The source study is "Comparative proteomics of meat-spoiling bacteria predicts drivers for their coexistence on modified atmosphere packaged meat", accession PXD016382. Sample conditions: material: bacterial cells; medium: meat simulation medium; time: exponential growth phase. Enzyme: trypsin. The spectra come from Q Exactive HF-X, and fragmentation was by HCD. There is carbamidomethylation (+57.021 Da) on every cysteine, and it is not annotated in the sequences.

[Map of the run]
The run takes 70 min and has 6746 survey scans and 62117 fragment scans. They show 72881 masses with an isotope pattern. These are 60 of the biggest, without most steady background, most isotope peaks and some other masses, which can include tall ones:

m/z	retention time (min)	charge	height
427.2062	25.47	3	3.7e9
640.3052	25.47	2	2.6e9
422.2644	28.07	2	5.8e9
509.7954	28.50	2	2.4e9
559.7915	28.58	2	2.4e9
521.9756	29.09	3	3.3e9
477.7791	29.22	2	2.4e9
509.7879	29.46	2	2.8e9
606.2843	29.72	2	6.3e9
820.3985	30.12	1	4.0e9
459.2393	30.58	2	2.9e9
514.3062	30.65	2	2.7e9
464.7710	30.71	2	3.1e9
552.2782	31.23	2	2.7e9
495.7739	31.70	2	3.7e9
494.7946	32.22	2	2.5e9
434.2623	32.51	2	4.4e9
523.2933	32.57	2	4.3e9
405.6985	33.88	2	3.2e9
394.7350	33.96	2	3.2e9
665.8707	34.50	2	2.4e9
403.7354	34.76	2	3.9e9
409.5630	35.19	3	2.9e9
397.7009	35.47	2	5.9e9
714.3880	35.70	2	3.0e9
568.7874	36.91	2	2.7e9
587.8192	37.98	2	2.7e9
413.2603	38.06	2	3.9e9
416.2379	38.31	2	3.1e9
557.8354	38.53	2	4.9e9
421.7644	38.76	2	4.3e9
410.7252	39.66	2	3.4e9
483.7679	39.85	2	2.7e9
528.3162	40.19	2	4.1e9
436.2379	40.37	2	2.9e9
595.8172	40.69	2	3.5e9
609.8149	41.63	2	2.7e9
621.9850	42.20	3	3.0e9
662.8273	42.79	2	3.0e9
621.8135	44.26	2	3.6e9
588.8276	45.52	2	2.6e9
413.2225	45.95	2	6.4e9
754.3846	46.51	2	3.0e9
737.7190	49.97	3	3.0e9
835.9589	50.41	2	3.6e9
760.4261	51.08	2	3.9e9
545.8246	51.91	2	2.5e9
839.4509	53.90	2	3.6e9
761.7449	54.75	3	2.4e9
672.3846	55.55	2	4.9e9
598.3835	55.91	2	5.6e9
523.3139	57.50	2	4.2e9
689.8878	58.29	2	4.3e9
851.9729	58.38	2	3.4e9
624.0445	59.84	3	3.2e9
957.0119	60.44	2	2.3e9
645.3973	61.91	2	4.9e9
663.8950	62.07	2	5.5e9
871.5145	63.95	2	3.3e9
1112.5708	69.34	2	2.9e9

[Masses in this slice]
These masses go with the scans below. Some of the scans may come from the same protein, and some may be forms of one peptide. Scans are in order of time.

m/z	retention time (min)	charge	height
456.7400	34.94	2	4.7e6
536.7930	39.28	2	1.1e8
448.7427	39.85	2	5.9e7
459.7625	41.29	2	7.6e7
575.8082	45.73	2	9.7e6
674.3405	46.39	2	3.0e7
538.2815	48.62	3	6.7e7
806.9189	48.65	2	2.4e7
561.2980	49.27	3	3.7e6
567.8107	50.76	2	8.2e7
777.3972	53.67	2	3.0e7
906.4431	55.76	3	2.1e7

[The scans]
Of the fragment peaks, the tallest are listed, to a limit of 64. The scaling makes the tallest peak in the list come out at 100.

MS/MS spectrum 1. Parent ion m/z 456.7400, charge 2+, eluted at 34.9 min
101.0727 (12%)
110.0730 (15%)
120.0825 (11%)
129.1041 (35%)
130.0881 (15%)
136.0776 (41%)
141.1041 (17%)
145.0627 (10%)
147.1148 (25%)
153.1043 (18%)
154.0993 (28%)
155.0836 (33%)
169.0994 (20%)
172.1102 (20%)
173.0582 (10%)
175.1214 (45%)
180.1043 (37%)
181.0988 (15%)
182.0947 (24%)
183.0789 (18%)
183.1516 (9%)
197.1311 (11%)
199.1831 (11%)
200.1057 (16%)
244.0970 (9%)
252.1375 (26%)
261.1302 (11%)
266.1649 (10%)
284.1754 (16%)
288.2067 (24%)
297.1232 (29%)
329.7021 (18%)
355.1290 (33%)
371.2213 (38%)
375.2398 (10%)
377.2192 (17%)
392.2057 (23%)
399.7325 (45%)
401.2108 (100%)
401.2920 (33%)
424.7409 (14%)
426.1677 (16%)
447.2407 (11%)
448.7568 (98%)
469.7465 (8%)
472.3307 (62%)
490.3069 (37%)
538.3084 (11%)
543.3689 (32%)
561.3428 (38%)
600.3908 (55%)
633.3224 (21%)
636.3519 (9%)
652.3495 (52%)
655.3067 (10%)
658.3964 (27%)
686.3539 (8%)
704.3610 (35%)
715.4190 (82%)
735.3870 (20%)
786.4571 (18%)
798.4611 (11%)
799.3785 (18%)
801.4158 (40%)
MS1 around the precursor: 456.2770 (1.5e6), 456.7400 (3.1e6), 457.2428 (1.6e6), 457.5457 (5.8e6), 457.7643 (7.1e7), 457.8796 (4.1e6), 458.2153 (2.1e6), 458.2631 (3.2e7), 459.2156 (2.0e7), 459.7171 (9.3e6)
Proposed peptide: IM[Oxidation]NYLSR
Assignment confidence: very likely
Marked peaks:
175.1214 y1
375.2398 y3
538.3084 y4
652.3495 y5
261.1302 b2
735.3870 y6-CH4SO
197.1311 b2-CH4SO
424.7409 precursor-CH4SO^2+
136.0776 immonium Y

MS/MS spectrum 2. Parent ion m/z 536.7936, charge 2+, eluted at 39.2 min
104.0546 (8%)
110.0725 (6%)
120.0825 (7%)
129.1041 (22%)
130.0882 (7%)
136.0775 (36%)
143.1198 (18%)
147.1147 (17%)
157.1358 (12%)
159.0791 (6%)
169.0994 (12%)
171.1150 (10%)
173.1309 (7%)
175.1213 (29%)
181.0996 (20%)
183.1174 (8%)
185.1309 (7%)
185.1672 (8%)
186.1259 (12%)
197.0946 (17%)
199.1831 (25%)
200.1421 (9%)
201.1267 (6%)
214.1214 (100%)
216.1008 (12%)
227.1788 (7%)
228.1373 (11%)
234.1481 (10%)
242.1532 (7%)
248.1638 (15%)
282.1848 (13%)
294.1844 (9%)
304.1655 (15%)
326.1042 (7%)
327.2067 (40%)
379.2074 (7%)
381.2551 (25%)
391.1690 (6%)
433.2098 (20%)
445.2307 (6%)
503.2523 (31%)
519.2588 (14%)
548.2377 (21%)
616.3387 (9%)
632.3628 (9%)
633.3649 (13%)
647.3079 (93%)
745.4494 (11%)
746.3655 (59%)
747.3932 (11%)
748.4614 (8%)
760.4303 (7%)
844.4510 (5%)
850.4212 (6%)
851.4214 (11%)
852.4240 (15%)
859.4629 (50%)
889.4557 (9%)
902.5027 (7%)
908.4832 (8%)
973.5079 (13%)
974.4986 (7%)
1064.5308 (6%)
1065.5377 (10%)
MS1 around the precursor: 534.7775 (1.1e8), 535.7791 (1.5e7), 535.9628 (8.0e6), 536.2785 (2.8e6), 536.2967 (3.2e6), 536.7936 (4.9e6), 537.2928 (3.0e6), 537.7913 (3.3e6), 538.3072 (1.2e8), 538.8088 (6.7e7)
Proposed peptide: VNLVVDEER
Assignment confidence: near certain
Marked peaks:
175.1213 y1
304.1655 y2
433.2098 y3
548.2377 y4
647.3079 y5
859.4629 y7
973.5079 y8
214.1214 b2
327.2067 b3
197.0946 b2-NH3
186.1259 a2
200.1421 internal NL-CO
228.1373 internal NL

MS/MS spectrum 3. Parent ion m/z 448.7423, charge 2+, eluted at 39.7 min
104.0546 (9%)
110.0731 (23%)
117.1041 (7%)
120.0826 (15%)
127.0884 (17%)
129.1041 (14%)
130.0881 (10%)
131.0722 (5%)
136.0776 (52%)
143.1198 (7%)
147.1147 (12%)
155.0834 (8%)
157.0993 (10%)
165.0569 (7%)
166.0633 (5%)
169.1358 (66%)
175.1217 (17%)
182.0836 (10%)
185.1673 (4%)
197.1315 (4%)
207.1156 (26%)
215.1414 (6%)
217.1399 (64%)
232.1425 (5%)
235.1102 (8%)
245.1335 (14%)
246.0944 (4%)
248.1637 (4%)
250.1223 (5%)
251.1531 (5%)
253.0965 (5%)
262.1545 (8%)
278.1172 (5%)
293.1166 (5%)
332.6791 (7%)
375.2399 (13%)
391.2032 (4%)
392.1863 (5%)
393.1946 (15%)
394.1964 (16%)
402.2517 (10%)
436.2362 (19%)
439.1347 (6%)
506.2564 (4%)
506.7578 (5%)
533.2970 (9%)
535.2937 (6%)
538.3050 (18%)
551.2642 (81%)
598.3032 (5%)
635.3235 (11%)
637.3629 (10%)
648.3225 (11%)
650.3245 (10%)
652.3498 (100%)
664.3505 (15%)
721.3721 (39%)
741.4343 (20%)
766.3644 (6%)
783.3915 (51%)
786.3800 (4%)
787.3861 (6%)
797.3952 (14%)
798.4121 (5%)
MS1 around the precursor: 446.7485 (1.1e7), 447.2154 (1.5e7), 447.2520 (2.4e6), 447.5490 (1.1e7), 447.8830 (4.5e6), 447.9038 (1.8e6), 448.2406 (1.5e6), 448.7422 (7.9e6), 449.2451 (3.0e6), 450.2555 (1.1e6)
Against scan 1, the neutral mass is about 16.00 Da lighter. The peaks in common include that scan's y1, y3, y4 and y5. Moved by the same mass: that scan's b2 to 245.1335.
Proposed peptide: IMNYLSR
Assignment confidence: near certain
Marked peaks:
175.1217 y1
262.1545 y2
375.2399 y3
538.3050 y4
652.3498 y5
783.3915 y6
245.1335 b2
766.3644 y6-NH3
217.1399 a2
391.2032 internal NYL
104.0546 immonium M
136.0776 immonium Y

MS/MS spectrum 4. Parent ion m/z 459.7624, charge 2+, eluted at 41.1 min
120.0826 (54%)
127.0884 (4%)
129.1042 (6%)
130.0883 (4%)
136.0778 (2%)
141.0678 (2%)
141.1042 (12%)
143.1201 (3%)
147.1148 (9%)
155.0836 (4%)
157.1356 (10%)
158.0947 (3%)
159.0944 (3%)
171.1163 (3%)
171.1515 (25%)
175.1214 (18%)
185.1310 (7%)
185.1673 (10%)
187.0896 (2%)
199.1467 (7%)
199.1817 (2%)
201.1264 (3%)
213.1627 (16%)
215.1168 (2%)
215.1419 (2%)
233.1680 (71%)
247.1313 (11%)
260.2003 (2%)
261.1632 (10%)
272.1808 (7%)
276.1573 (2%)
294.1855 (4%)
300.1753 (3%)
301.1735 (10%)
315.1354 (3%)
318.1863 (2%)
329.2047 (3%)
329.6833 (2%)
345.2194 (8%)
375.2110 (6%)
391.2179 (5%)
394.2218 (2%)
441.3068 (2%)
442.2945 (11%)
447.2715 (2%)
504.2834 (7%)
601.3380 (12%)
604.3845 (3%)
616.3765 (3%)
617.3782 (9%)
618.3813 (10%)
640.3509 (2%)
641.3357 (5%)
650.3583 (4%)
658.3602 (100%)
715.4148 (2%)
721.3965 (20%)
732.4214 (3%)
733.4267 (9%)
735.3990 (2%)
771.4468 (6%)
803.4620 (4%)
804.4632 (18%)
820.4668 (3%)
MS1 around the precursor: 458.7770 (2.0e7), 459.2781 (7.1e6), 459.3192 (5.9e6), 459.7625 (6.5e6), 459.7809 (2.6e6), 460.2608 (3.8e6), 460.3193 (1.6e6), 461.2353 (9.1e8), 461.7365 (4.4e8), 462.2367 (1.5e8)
Proposed peptide: FIGPSIER
Assignment confidence: near certain
Marked peaks:
175.1214 y1
504.2834 y4
601.3380 y5
301.1735 y5^2+
658.3602 y6
329.6833 y6^2+
771.4468 y7
261.1632 b2
318.1863 b3
158.0947 y1-NH3
640.3509 y6-H2O
641.3357 y6-NH3
300.1753 b3-H2O
233.1680 a2
127.0884 internal GP-CO
143.1201 internal IG-CO
155.0836 internal GP
171.1163 internal IG
201.1264 internal SI
120.0826 immonium F

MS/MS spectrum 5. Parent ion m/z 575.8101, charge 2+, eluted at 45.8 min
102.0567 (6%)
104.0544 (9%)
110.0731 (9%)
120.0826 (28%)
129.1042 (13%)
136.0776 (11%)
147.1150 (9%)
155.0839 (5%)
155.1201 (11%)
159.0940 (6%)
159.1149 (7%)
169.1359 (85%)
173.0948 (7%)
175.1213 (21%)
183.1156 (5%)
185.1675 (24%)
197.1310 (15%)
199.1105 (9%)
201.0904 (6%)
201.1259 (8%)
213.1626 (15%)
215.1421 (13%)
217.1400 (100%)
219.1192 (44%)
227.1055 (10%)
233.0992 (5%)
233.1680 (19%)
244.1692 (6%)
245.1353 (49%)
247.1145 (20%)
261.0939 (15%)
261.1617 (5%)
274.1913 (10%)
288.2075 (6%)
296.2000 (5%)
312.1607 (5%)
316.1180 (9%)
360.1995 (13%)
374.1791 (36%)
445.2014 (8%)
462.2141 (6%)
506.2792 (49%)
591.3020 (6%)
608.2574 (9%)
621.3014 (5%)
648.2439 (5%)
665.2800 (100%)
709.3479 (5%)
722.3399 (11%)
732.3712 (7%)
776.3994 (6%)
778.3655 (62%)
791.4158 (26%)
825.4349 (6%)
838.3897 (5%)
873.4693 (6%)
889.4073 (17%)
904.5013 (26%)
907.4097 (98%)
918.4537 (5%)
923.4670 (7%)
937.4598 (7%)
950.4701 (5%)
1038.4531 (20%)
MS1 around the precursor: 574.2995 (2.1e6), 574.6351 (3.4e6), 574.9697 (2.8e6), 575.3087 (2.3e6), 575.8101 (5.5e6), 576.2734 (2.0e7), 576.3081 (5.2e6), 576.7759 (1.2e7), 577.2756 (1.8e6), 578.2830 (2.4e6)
Proposed peptide: M[Oxidation]VLGLDPAYR
Assignment confidence: near certain
Marked peaks:
175.1213 y1
506.2792 y4
621.3014 y5
791.4158 y7
904.5013 y8
247.1145 b2
360.1995 b3
183.1156 b2-CH4SO
296.2000 b3-CH4SO
219.1192 a2
104.0544 immonium M
136.0776 immonium Y

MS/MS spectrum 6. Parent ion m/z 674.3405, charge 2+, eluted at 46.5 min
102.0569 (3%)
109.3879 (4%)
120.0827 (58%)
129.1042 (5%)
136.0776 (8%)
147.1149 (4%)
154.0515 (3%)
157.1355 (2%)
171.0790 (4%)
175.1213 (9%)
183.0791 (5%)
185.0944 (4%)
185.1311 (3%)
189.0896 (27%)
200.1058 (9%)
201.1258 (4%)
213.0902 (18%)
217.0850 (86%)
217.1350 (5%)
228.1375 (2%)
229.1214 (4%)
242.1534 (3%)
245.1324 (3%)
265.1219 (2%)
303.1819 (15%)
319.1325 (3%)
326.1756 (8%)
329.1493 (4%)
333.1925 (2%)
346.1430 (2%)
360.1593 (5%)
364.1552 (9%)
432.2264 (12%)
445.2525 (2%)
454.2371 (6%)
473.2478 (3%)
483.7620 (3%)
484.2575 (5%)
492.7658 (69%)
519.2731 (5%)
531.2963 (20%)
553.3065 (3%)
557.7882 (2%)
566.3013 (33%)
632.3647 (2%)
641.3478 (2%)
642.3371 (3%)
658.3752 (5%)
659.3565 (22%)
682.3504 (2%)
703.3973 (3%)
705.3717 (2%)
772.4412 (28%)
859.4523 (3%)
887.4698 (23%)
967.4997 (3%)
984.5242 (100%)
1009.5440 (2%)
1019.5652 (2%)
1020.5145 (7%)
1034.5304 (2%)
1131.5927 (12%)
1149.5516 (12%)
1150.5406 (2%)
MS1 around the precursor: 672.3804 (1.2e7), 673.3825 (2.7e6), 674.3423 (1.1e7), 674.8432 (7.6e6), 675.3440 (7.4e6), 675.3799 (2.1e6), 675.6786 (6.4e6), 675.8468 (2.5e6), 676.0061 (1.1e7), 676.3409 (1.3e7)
Proposed peptide: SEFPDLQVEQR
Assignment confidence: near certain
Marked peaks:
175.1213 y1
303.1819 y2
432.2264 y3
531.2963 y4
659.3565 y5
772.4412 y6
887.4698 y7
984.5242 y8
492.7658 y8^2+
1131.5927 y9
566.3013 y9^2+
217.0850 b2
364.1552 b3
641.3478 y5-H2O
967.4997 y8-NH3
483.7620 y8-H2O^2+
484.2575 y8-NH3^2+
557.7882 y9-NH3^2+
346.1430 b3-H2O
189.0896 a2
185.0944 internal PD-CO
201.1258 internal DL-CO
213.0902 internal PD
217.1350 internal FP-CO
228.1375 internal QV
229.1214 internal DL
242.1534 internal LQ
245.1324 internal FP
326.1756 internal PDL
360.1593 internal FPD
454.2371 internal PDLQ
473.2478 internal FPDL
553.3065 internal PDLQV
682.3504 internal PDLQVE
102.0569 immonium E
120.0827 immonium F
Looks chimeric with: AQEMDAAIWGTR/2 at m/z 674.83, with b2 200.1058, b3 329.1493, y3 333.1925, y4 519.2731, y5 632.3647, y6 703.3973, y10 1149.5516

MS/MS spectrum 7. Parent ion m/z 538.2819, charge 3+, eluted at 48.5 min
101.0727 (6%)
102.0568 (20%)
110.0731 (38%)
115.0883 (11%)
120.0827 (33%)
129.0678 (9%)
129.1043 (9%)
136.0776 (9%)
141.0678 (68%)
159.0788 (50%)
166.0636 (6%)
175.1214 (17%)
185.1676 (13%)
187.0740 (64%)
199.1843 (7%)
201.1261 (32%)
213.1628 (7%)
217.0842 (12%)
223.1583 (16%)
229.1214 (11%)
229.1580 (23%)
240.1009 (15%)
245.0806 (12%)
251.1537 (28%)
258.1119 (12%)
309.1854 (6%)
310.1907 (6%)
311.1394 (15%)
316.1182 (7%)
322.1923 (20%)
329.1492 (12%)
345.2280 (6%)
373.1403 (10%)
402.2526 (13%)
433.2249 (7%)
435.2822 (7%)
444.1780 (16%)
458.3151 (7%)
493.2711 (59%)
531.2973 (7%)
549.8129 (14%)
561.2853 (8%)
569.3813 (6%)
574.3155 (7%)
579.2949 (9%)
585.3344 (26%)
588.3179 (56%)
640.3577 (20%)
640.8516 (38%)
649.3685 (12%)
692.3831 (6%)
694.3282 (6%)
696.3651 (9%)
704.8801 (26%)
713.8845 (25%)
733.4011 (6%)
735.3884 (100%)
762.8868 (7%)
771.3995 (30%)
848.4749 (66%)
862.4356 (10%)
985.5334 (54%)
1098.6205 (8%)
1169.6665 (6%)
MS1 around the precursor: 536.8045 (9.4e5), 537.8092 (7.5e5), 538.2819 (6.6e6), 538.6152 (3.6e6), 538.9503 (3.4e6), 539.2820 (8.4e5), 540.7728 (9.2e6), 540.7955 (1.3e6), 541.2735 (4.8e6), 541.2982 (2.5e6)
Proposed peptide: ADEQAIHIFGENLR
Assignment confidence: near certain
Marked peaks:
175.1214 y1
402.2526 y3
531.2973 y4
588.3179 y5
735.3884 y6
848.4749 y7
985.5334 y8
493.2711 y8^2+
1098.6205 y9
549.8129 y9^2+
1169.6665 y10
585.3344 y10^2+
649.3685 y11^2+
713.8845 y12^2+
771.3995 y13^2+
187.0740 b2
316.1182 b3
444.1780 b4
640.3577 y11-H2O^2+
640.8516 y11-NH3^2+
704.8801 y12-H2O^2+
762.8868 y13-NH3^2+
159.0788 a2
217.0842 internal DE-CO
223.1583 internal IH-CO
240.1009 internal EQ-H2O
245.0806 internal DE
251.1537 internal IH
258.1119 internal EQ
311.1394 internal EQA-H2O
322.1923 internal AIH
329.1492 internal EQA
373.1403 internal DEQ
101.0727 immonium Q
102.0568 immonium E
110.0731 immonium H
120.0827 immonium F

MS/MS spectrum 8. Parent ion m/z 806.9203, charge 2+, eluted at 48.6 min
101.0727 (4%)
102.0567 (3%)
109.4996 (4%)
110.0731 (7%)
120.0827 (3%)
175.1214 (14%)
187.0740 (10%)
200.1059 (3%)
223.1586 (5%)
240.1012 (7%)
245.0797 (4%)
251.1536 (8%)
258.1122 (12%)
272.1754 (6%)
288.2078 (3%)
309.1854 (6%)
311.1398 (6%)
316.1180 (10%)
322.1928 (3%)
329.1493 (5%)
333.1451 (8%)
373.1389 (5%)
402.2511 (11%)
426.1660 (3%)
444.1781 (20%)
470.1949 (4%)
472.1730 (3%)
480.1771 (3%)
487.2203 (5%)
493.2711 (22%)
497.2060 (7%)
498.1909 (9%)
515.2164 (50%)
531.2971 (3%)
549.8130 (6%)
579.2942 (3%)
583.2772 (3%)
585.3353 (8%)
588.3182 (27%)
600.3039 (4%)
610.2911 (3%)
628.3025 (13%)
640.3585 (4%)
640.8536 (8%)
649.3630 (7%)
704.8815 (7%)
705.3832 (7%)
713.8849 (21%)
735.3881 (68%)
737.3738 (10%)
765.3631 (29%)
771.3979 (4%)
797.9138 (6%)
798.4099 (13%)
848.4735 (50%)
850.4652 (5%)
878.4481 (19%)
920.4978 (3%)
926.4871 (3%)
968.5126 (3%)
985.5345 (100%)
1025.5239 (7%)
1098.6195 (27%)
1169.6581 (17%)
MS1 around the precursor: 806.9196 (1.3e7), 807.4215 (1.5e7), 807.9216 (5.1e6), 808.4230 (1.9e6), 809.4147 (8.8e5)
The same neutral mass as scan 7, in a different charge state and at about the same time. Recurring here: scan 7's y8^2+, y9, y9^2+, y10, y10^2+, y11^2+, y12^2+ and y13^2+.
Proposed peptide: ADEQAIHIFGENLR
Assignment confidence: near certain
Marked peaks:
175.1214 y1
288.2078 y2
402.2511 y3
531.2971 y4
588.3182 y5
735.3881 y6
848.4735 y7
985.5345 y8
493.2711 y8^2+
1098.6195 y9
549.8130 y9^2+
1169.6581 y10
585.3353 y10^2+
649.3630 y11^2+
713.8849 y12^2+
771.3979 y13^2+
187.0740 b2
316.1180 b3
444.1781 b4
515.2164 b5
628.3025 b6
765.3631 b7
878.4481 b8
1025.5239 b9
968.5126 y8-NH3
640.3585 y11-H2O^2+
640.8536 y11-NH3^2+
704.8815 y12-H2O^2+
426.1660 b4-H2O
497.2060 b5-H2O
498.1909 b5-NH3
610.2911 b6-H2O
487.2203 a5
600.3039 a6
797.9138 precursor-H2O^2+
798.4099 precursor-NH3^2+
200.1059 internal QA
223.1586 internal IH-CO
240.1012 internal EQ-H2O
245.0797 internal DE
251.1536 internal IH
258.1122 internal EQ
311.1398 internal EQA-H2O
322.1928 internal AIH
329.1493 internal EQA
373.1389 internal DEQ
101.0727 immonium Q
102.0567 immonium E
110.0731 immonium H
120.0827 immonium F
705.3832 y12-H2O^2+ M+1

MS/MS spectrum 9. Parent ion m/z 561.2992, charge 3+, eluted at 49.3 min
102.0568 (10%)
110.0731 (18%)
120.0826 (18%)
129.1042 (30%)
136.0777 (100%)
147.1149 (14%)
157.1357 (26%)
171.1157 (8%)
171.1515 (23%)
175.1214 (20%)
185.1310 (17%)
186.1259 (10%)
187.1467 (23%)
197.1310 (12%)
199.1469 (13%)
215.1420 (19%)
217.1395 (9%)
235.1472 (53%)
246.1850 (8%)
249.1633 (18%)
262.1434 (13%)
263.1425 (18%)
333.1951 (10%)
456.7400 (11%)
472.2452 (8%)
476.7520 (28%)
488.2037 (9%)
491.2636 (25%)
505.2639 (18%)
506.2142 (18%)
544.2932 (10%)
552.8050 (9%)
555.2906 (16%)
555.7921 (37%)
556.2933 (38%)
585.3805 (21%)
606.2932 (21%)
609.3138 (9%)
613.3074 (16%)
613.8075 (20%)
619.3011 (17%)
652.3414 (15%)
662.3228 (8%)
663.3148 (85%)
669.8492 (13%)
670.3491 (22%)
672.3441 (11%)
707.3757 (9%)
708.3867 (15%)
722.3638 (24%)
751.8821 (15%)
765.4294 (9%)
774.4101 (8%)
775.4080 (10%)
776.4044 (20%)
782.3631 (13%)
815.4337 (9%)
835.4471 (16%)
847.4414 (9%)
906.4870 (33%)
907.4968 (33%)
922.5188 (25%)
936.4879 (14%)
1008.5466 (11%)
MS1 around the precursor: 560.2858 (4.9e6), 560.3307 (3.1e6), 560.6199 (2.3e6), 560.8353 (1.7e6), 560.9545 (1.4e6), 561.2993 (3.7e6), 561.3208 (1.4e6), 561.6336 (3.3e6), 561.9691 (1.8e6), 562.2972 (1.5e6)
Proposed peptide: KYGIEMIAIGN[Deamidated]GTASR
Assignment confidence: very likely
Marked peaks:
175.1214 y1
333.1951 y3
491.2636 y5
606.2932 y6
663.3148 y7
776.4044 y8
847.4414 y9
722.3638 b6
835.4471 b7
906.4870 b8
555.2906 precursor-H2O^3+
102.0568 immonium E
136.0777 immonium Y
907.4968 b8 M+1

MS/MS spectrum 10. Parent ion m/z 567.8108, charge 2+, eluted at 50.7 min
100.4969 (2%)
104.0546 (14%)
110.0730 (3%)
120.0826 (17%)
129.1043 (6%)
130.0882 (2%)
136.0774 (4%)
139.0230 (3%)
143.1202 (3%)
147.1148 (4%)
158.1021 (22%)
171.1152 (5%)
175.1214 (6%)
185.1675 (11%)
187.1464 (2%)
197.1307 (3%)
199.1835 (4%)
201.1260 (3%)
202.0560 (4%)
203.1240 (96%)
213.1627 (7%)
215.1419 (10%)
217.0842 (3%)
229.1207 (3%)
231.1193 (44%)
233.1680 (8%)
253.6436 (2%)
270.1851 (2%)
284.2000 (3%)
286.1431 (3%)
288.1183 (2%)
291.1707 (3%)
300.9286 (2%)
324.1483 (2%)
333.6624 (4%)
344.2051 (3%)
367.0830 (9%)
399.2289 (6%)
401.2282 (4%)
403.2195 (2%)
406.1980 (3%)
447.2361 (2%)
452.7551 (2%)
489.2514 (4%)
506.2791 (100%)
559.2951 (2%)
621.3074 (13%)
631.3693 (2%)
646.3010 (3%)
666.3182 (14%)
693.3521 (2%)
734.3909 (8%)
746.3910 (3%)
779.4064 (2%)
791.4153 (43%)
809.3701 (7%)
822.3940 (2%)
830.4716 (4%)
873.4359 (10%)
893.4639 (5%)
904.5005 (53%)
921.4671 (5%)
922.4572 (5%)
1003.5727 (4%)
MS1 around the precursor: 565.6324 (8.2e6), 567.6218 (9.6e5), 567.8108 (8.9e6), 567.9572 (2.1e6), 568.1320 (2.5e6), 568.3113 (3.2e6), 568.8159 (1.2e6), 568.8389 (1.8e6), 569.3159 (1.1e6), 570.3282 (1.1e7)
Compared with scan 5, this peptide measures about 16.00 Da lighter. Recurring here: scan 5's y1, y4, y5, y7 and y8. Shifted by that mass: scan 5's b2 to 231.1193, b3 to 344.2051.
Proposed peptide: MVLGLDPAYR
Assignment confidence: near certain
Marked peaks:
175.1214 y1
506.2791 y4
621.3074 y5
734.3909 y6
791.4153 y7
904.5005 y8
452.7551 y8^2+
1003.5727 y9
231.1193 b2
344.2051 b3
401.2282 b4
489.2514 y4-NH3
203.1240 a2
559.2951 precursor-NH3^2+
143.1202 internal LG-CO
171.1152 internal LG
185.1675 internal VL-CO
201.1260 internal LD-CO
213.1627 internal VL
229.1207 internal LD
270.1851 internal VLG
284.2000 internal LGL
286.1431 internal GLD
399.2289 internal LGLD
104.0546 immonium M
136.0774 immonium Y
Looks chimeric with: WHDVGVDILPYDGSK/3 at m/z 567.62, with y1 147.1148, y3 291.1707, b2 324.1483, y4 406.1980, y6 666.3182, y7 779.4064, b7 809.3701, b8 922.4572

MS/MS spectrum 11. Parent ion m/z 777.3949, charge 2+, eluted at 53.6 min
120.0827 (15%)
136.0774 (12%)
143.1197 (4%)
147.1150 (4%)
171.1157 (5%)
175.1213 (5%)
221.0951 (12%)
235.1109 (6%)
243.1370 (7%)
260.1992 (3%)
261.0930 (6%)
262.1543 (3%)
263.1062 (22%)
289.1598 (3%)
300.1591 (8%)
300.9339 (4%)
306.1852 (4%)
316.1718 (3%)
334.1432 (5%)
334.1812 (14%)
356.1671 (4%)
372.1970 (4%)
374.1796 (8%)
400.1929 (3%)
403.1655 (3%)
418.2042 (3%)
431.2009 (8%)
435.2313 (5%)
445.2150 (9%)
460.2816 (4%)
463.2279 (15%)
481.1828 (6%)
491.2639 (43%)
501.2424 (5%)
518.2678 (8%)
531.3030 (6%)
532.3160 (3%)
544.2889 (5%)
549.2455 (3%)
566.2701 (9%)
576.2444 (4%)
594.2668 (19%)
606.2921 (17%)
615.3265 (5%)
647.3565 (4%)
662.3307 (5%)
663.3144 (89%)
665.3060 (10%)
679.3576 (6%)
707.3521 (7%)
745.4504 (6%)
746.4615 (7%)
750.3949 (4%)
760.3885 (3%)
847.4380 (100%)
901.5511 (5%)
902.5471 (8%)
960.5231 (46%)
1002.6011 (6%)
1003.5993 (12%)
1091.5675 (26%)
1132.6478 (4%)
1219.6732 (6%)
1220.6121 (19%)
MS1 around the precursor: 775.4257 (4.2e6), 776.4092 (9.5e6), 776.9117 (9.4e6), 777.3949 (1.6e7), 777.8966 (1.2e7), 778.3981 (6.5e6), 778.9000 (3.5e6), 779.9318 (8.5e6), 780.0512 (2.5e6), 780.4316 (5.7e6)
Compared with scan 9, the neutral mass is about 128.10 Da lighter. The peaks in common include scan 9's y1, y5, y6, y7 and y9. Moved by the same mass: that scan's b6 to 594.2668 (b5 here), b7 to 707.3521 (b6 here).
Proposed peptide: YGIEMIAIGN[Deamidated]GTASR
Assignment confidence: near certain
Marked peaks:
175.1213 y1
262.1543 y2
491.2639 y5
606.2921 y6
663.3144 y7
847.4380 y9
960.5231 y10
1091.5675 y11
1220.6121 y12
221.0951 b2
334.1812 b3
463.2279 b4
594.2668 b5
707.3521 b6
316.1718 b3-H2O
445.2150 b4-H2O
306.1852 a3
435.2313 a4
566.2701 a5
679.3576 a6
143.1197 internal GI-CO
171.1157 internal GI
243.1370 internal IE
261.0930 internal EM
300.1591 internal GIE
356.1671 internal IEM-H2O
374.1796 internal IEM
431.2009 internal GIEM
136.0774 immonium Y

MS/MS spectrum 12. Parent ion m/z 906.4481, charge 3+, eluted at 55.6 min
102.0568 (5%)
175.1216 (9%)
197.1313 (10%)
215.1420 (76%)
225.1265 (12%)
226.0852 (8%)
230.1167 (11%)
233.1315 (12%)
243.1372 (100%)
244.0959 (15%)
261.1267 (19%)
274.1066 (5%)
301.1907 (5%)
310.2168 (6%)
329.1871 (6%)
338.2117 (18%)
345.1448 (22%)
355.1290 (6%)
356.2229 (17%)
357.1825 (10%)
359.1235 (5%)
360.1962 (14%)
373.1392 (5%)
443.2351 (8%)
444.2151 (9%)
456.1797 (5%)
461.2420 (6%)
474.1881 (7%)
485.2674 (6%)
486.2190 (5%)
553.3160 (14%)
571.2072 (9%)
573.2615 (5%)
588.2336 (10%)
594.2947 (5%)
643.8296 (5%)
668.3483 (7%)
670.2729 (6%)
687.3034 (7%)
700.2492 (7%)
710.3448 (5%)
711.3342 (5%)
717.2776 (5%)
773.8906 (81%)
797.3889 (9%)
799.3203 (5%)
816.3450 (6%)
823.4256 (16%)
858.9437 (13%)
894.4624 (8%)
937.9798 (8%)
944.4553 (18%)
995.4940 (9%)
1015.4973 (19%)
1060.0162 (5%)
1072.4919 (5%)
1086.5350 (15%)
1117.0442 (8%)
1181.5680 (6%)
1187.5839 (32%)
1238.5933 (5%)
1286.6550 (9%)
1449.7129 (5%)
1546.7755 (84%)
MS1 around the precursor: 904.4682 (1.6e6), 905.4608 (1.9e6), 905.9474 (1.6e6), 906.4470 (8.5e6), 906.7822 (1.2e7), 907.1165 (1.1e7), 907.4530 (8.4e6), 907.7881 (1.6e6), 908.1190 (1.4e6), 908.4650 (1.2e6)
Proposed peptide: EIIENEDSAAVPYVTAAFEDSYKR
Assignment confidence: near certain
Marked peaks:
175.1216 y1
553.3160 y4
668.3483 y5
797.3889 y6
944.4553 y7
1015.4973 y8
1086.5350 y9
1187.5839 y10
594.2947 y10^2+
1286.6550 y11
643.8296 y11^2+
1449.7129 y12
1546.7755 y13
773.8906 y13^2+
823.4256 y14^2+
858.9437 y15^2+
894.4624 y16^2+
937.9798 y17^2+
995.4940 y18^2+
1060.0162 y19^2+
1117.0442 y20^2+
1181.5680 y21^2+
243.1372 b2
356.2229 b3
485.2674 b4
1072.4919 b10
225.1265 b2-H2O
338.2117 b3-H2O
710.3448 b6-H2O
711.3342 b6-NH3
102.0568 a1
215.1420 a2
197.1313 internal VP
226.0852 internal EN-H2O
230.1167 internal SAA
233.1315 internal PY-CO
244.0959 internal EN
261.1267 internal PY
274.1066 internal DSA
329.1871 internal SAAV
345.1448 internal DSAA
355.1290 internal ENE-H2O
357.1825 internal IEN
359.1235 internal NED
360.1962 internal VPY
373.1392 internal ENE
461.2420 internal PYVT

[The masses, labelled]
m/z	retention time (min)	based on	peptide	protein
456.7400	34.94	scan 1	IM[Oxidation]NYLSR	RNA-binding transcriptional accessory protein (A0A2R8A344)
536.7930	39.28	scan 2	VNLVVDEER	RNA-binding transcriptional accessory protein (A0A2R8A344)
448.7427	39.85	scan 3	IMNYLSR	RNA-binding transcriptional accessory protein (A0A2R8A344)
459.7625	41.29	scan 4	FIGPSIER	RNA-binding transcriptional accessory protein (A0A2R8A344)
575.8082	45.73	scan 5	M[Oxidation]VLGLDPAYR	RNA-binding transcriptional accessory protein (A0A2R8A344)
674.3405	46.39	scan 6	SEFPDLQVEQR	RNA-binding transcriptional accessory protein (A0A2R8A344)
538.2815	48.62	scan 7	ADEQAIHIFGENLR	RNA-binding transcriptional accessory protein (A0A2R8A344)
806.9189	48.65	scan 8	ADEQAIHIFGENLR	RNA-binding transcriptional accessory protein (A0A2R8A344)
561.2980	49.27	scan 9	KYGIEMIAIGN[Deamidated]GTASR	RNA-binding transcriptional accessory protein (A0A2R8A344)
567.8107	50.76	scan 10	MVLGLDPAYR	RNA-binding transcriptional accessory protein (A0A2R8A344)
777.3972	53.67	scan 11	YGIEMIAIGN[Deamidated]GTASR	RNA-binding transcriptional accessory protein (A0A2R8A344)
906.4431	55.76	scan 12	EIIENEDSAAVPYVTAAFEDSYKR	RNA-binding transcriptional accessory protein (A0A2R8A344)

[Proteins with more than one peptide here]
- Scans 1, 2, 3, 4, 5, 6, 7, 8, 9, 10, 11 and 12: 9 peptides of RNA-binding transcriptional accessory protein (CKN69_05935, A0A2R8A344). These scans cover residues 242-289, 299-312, 324-333, 377-392 and 430-440 of its 727 residues.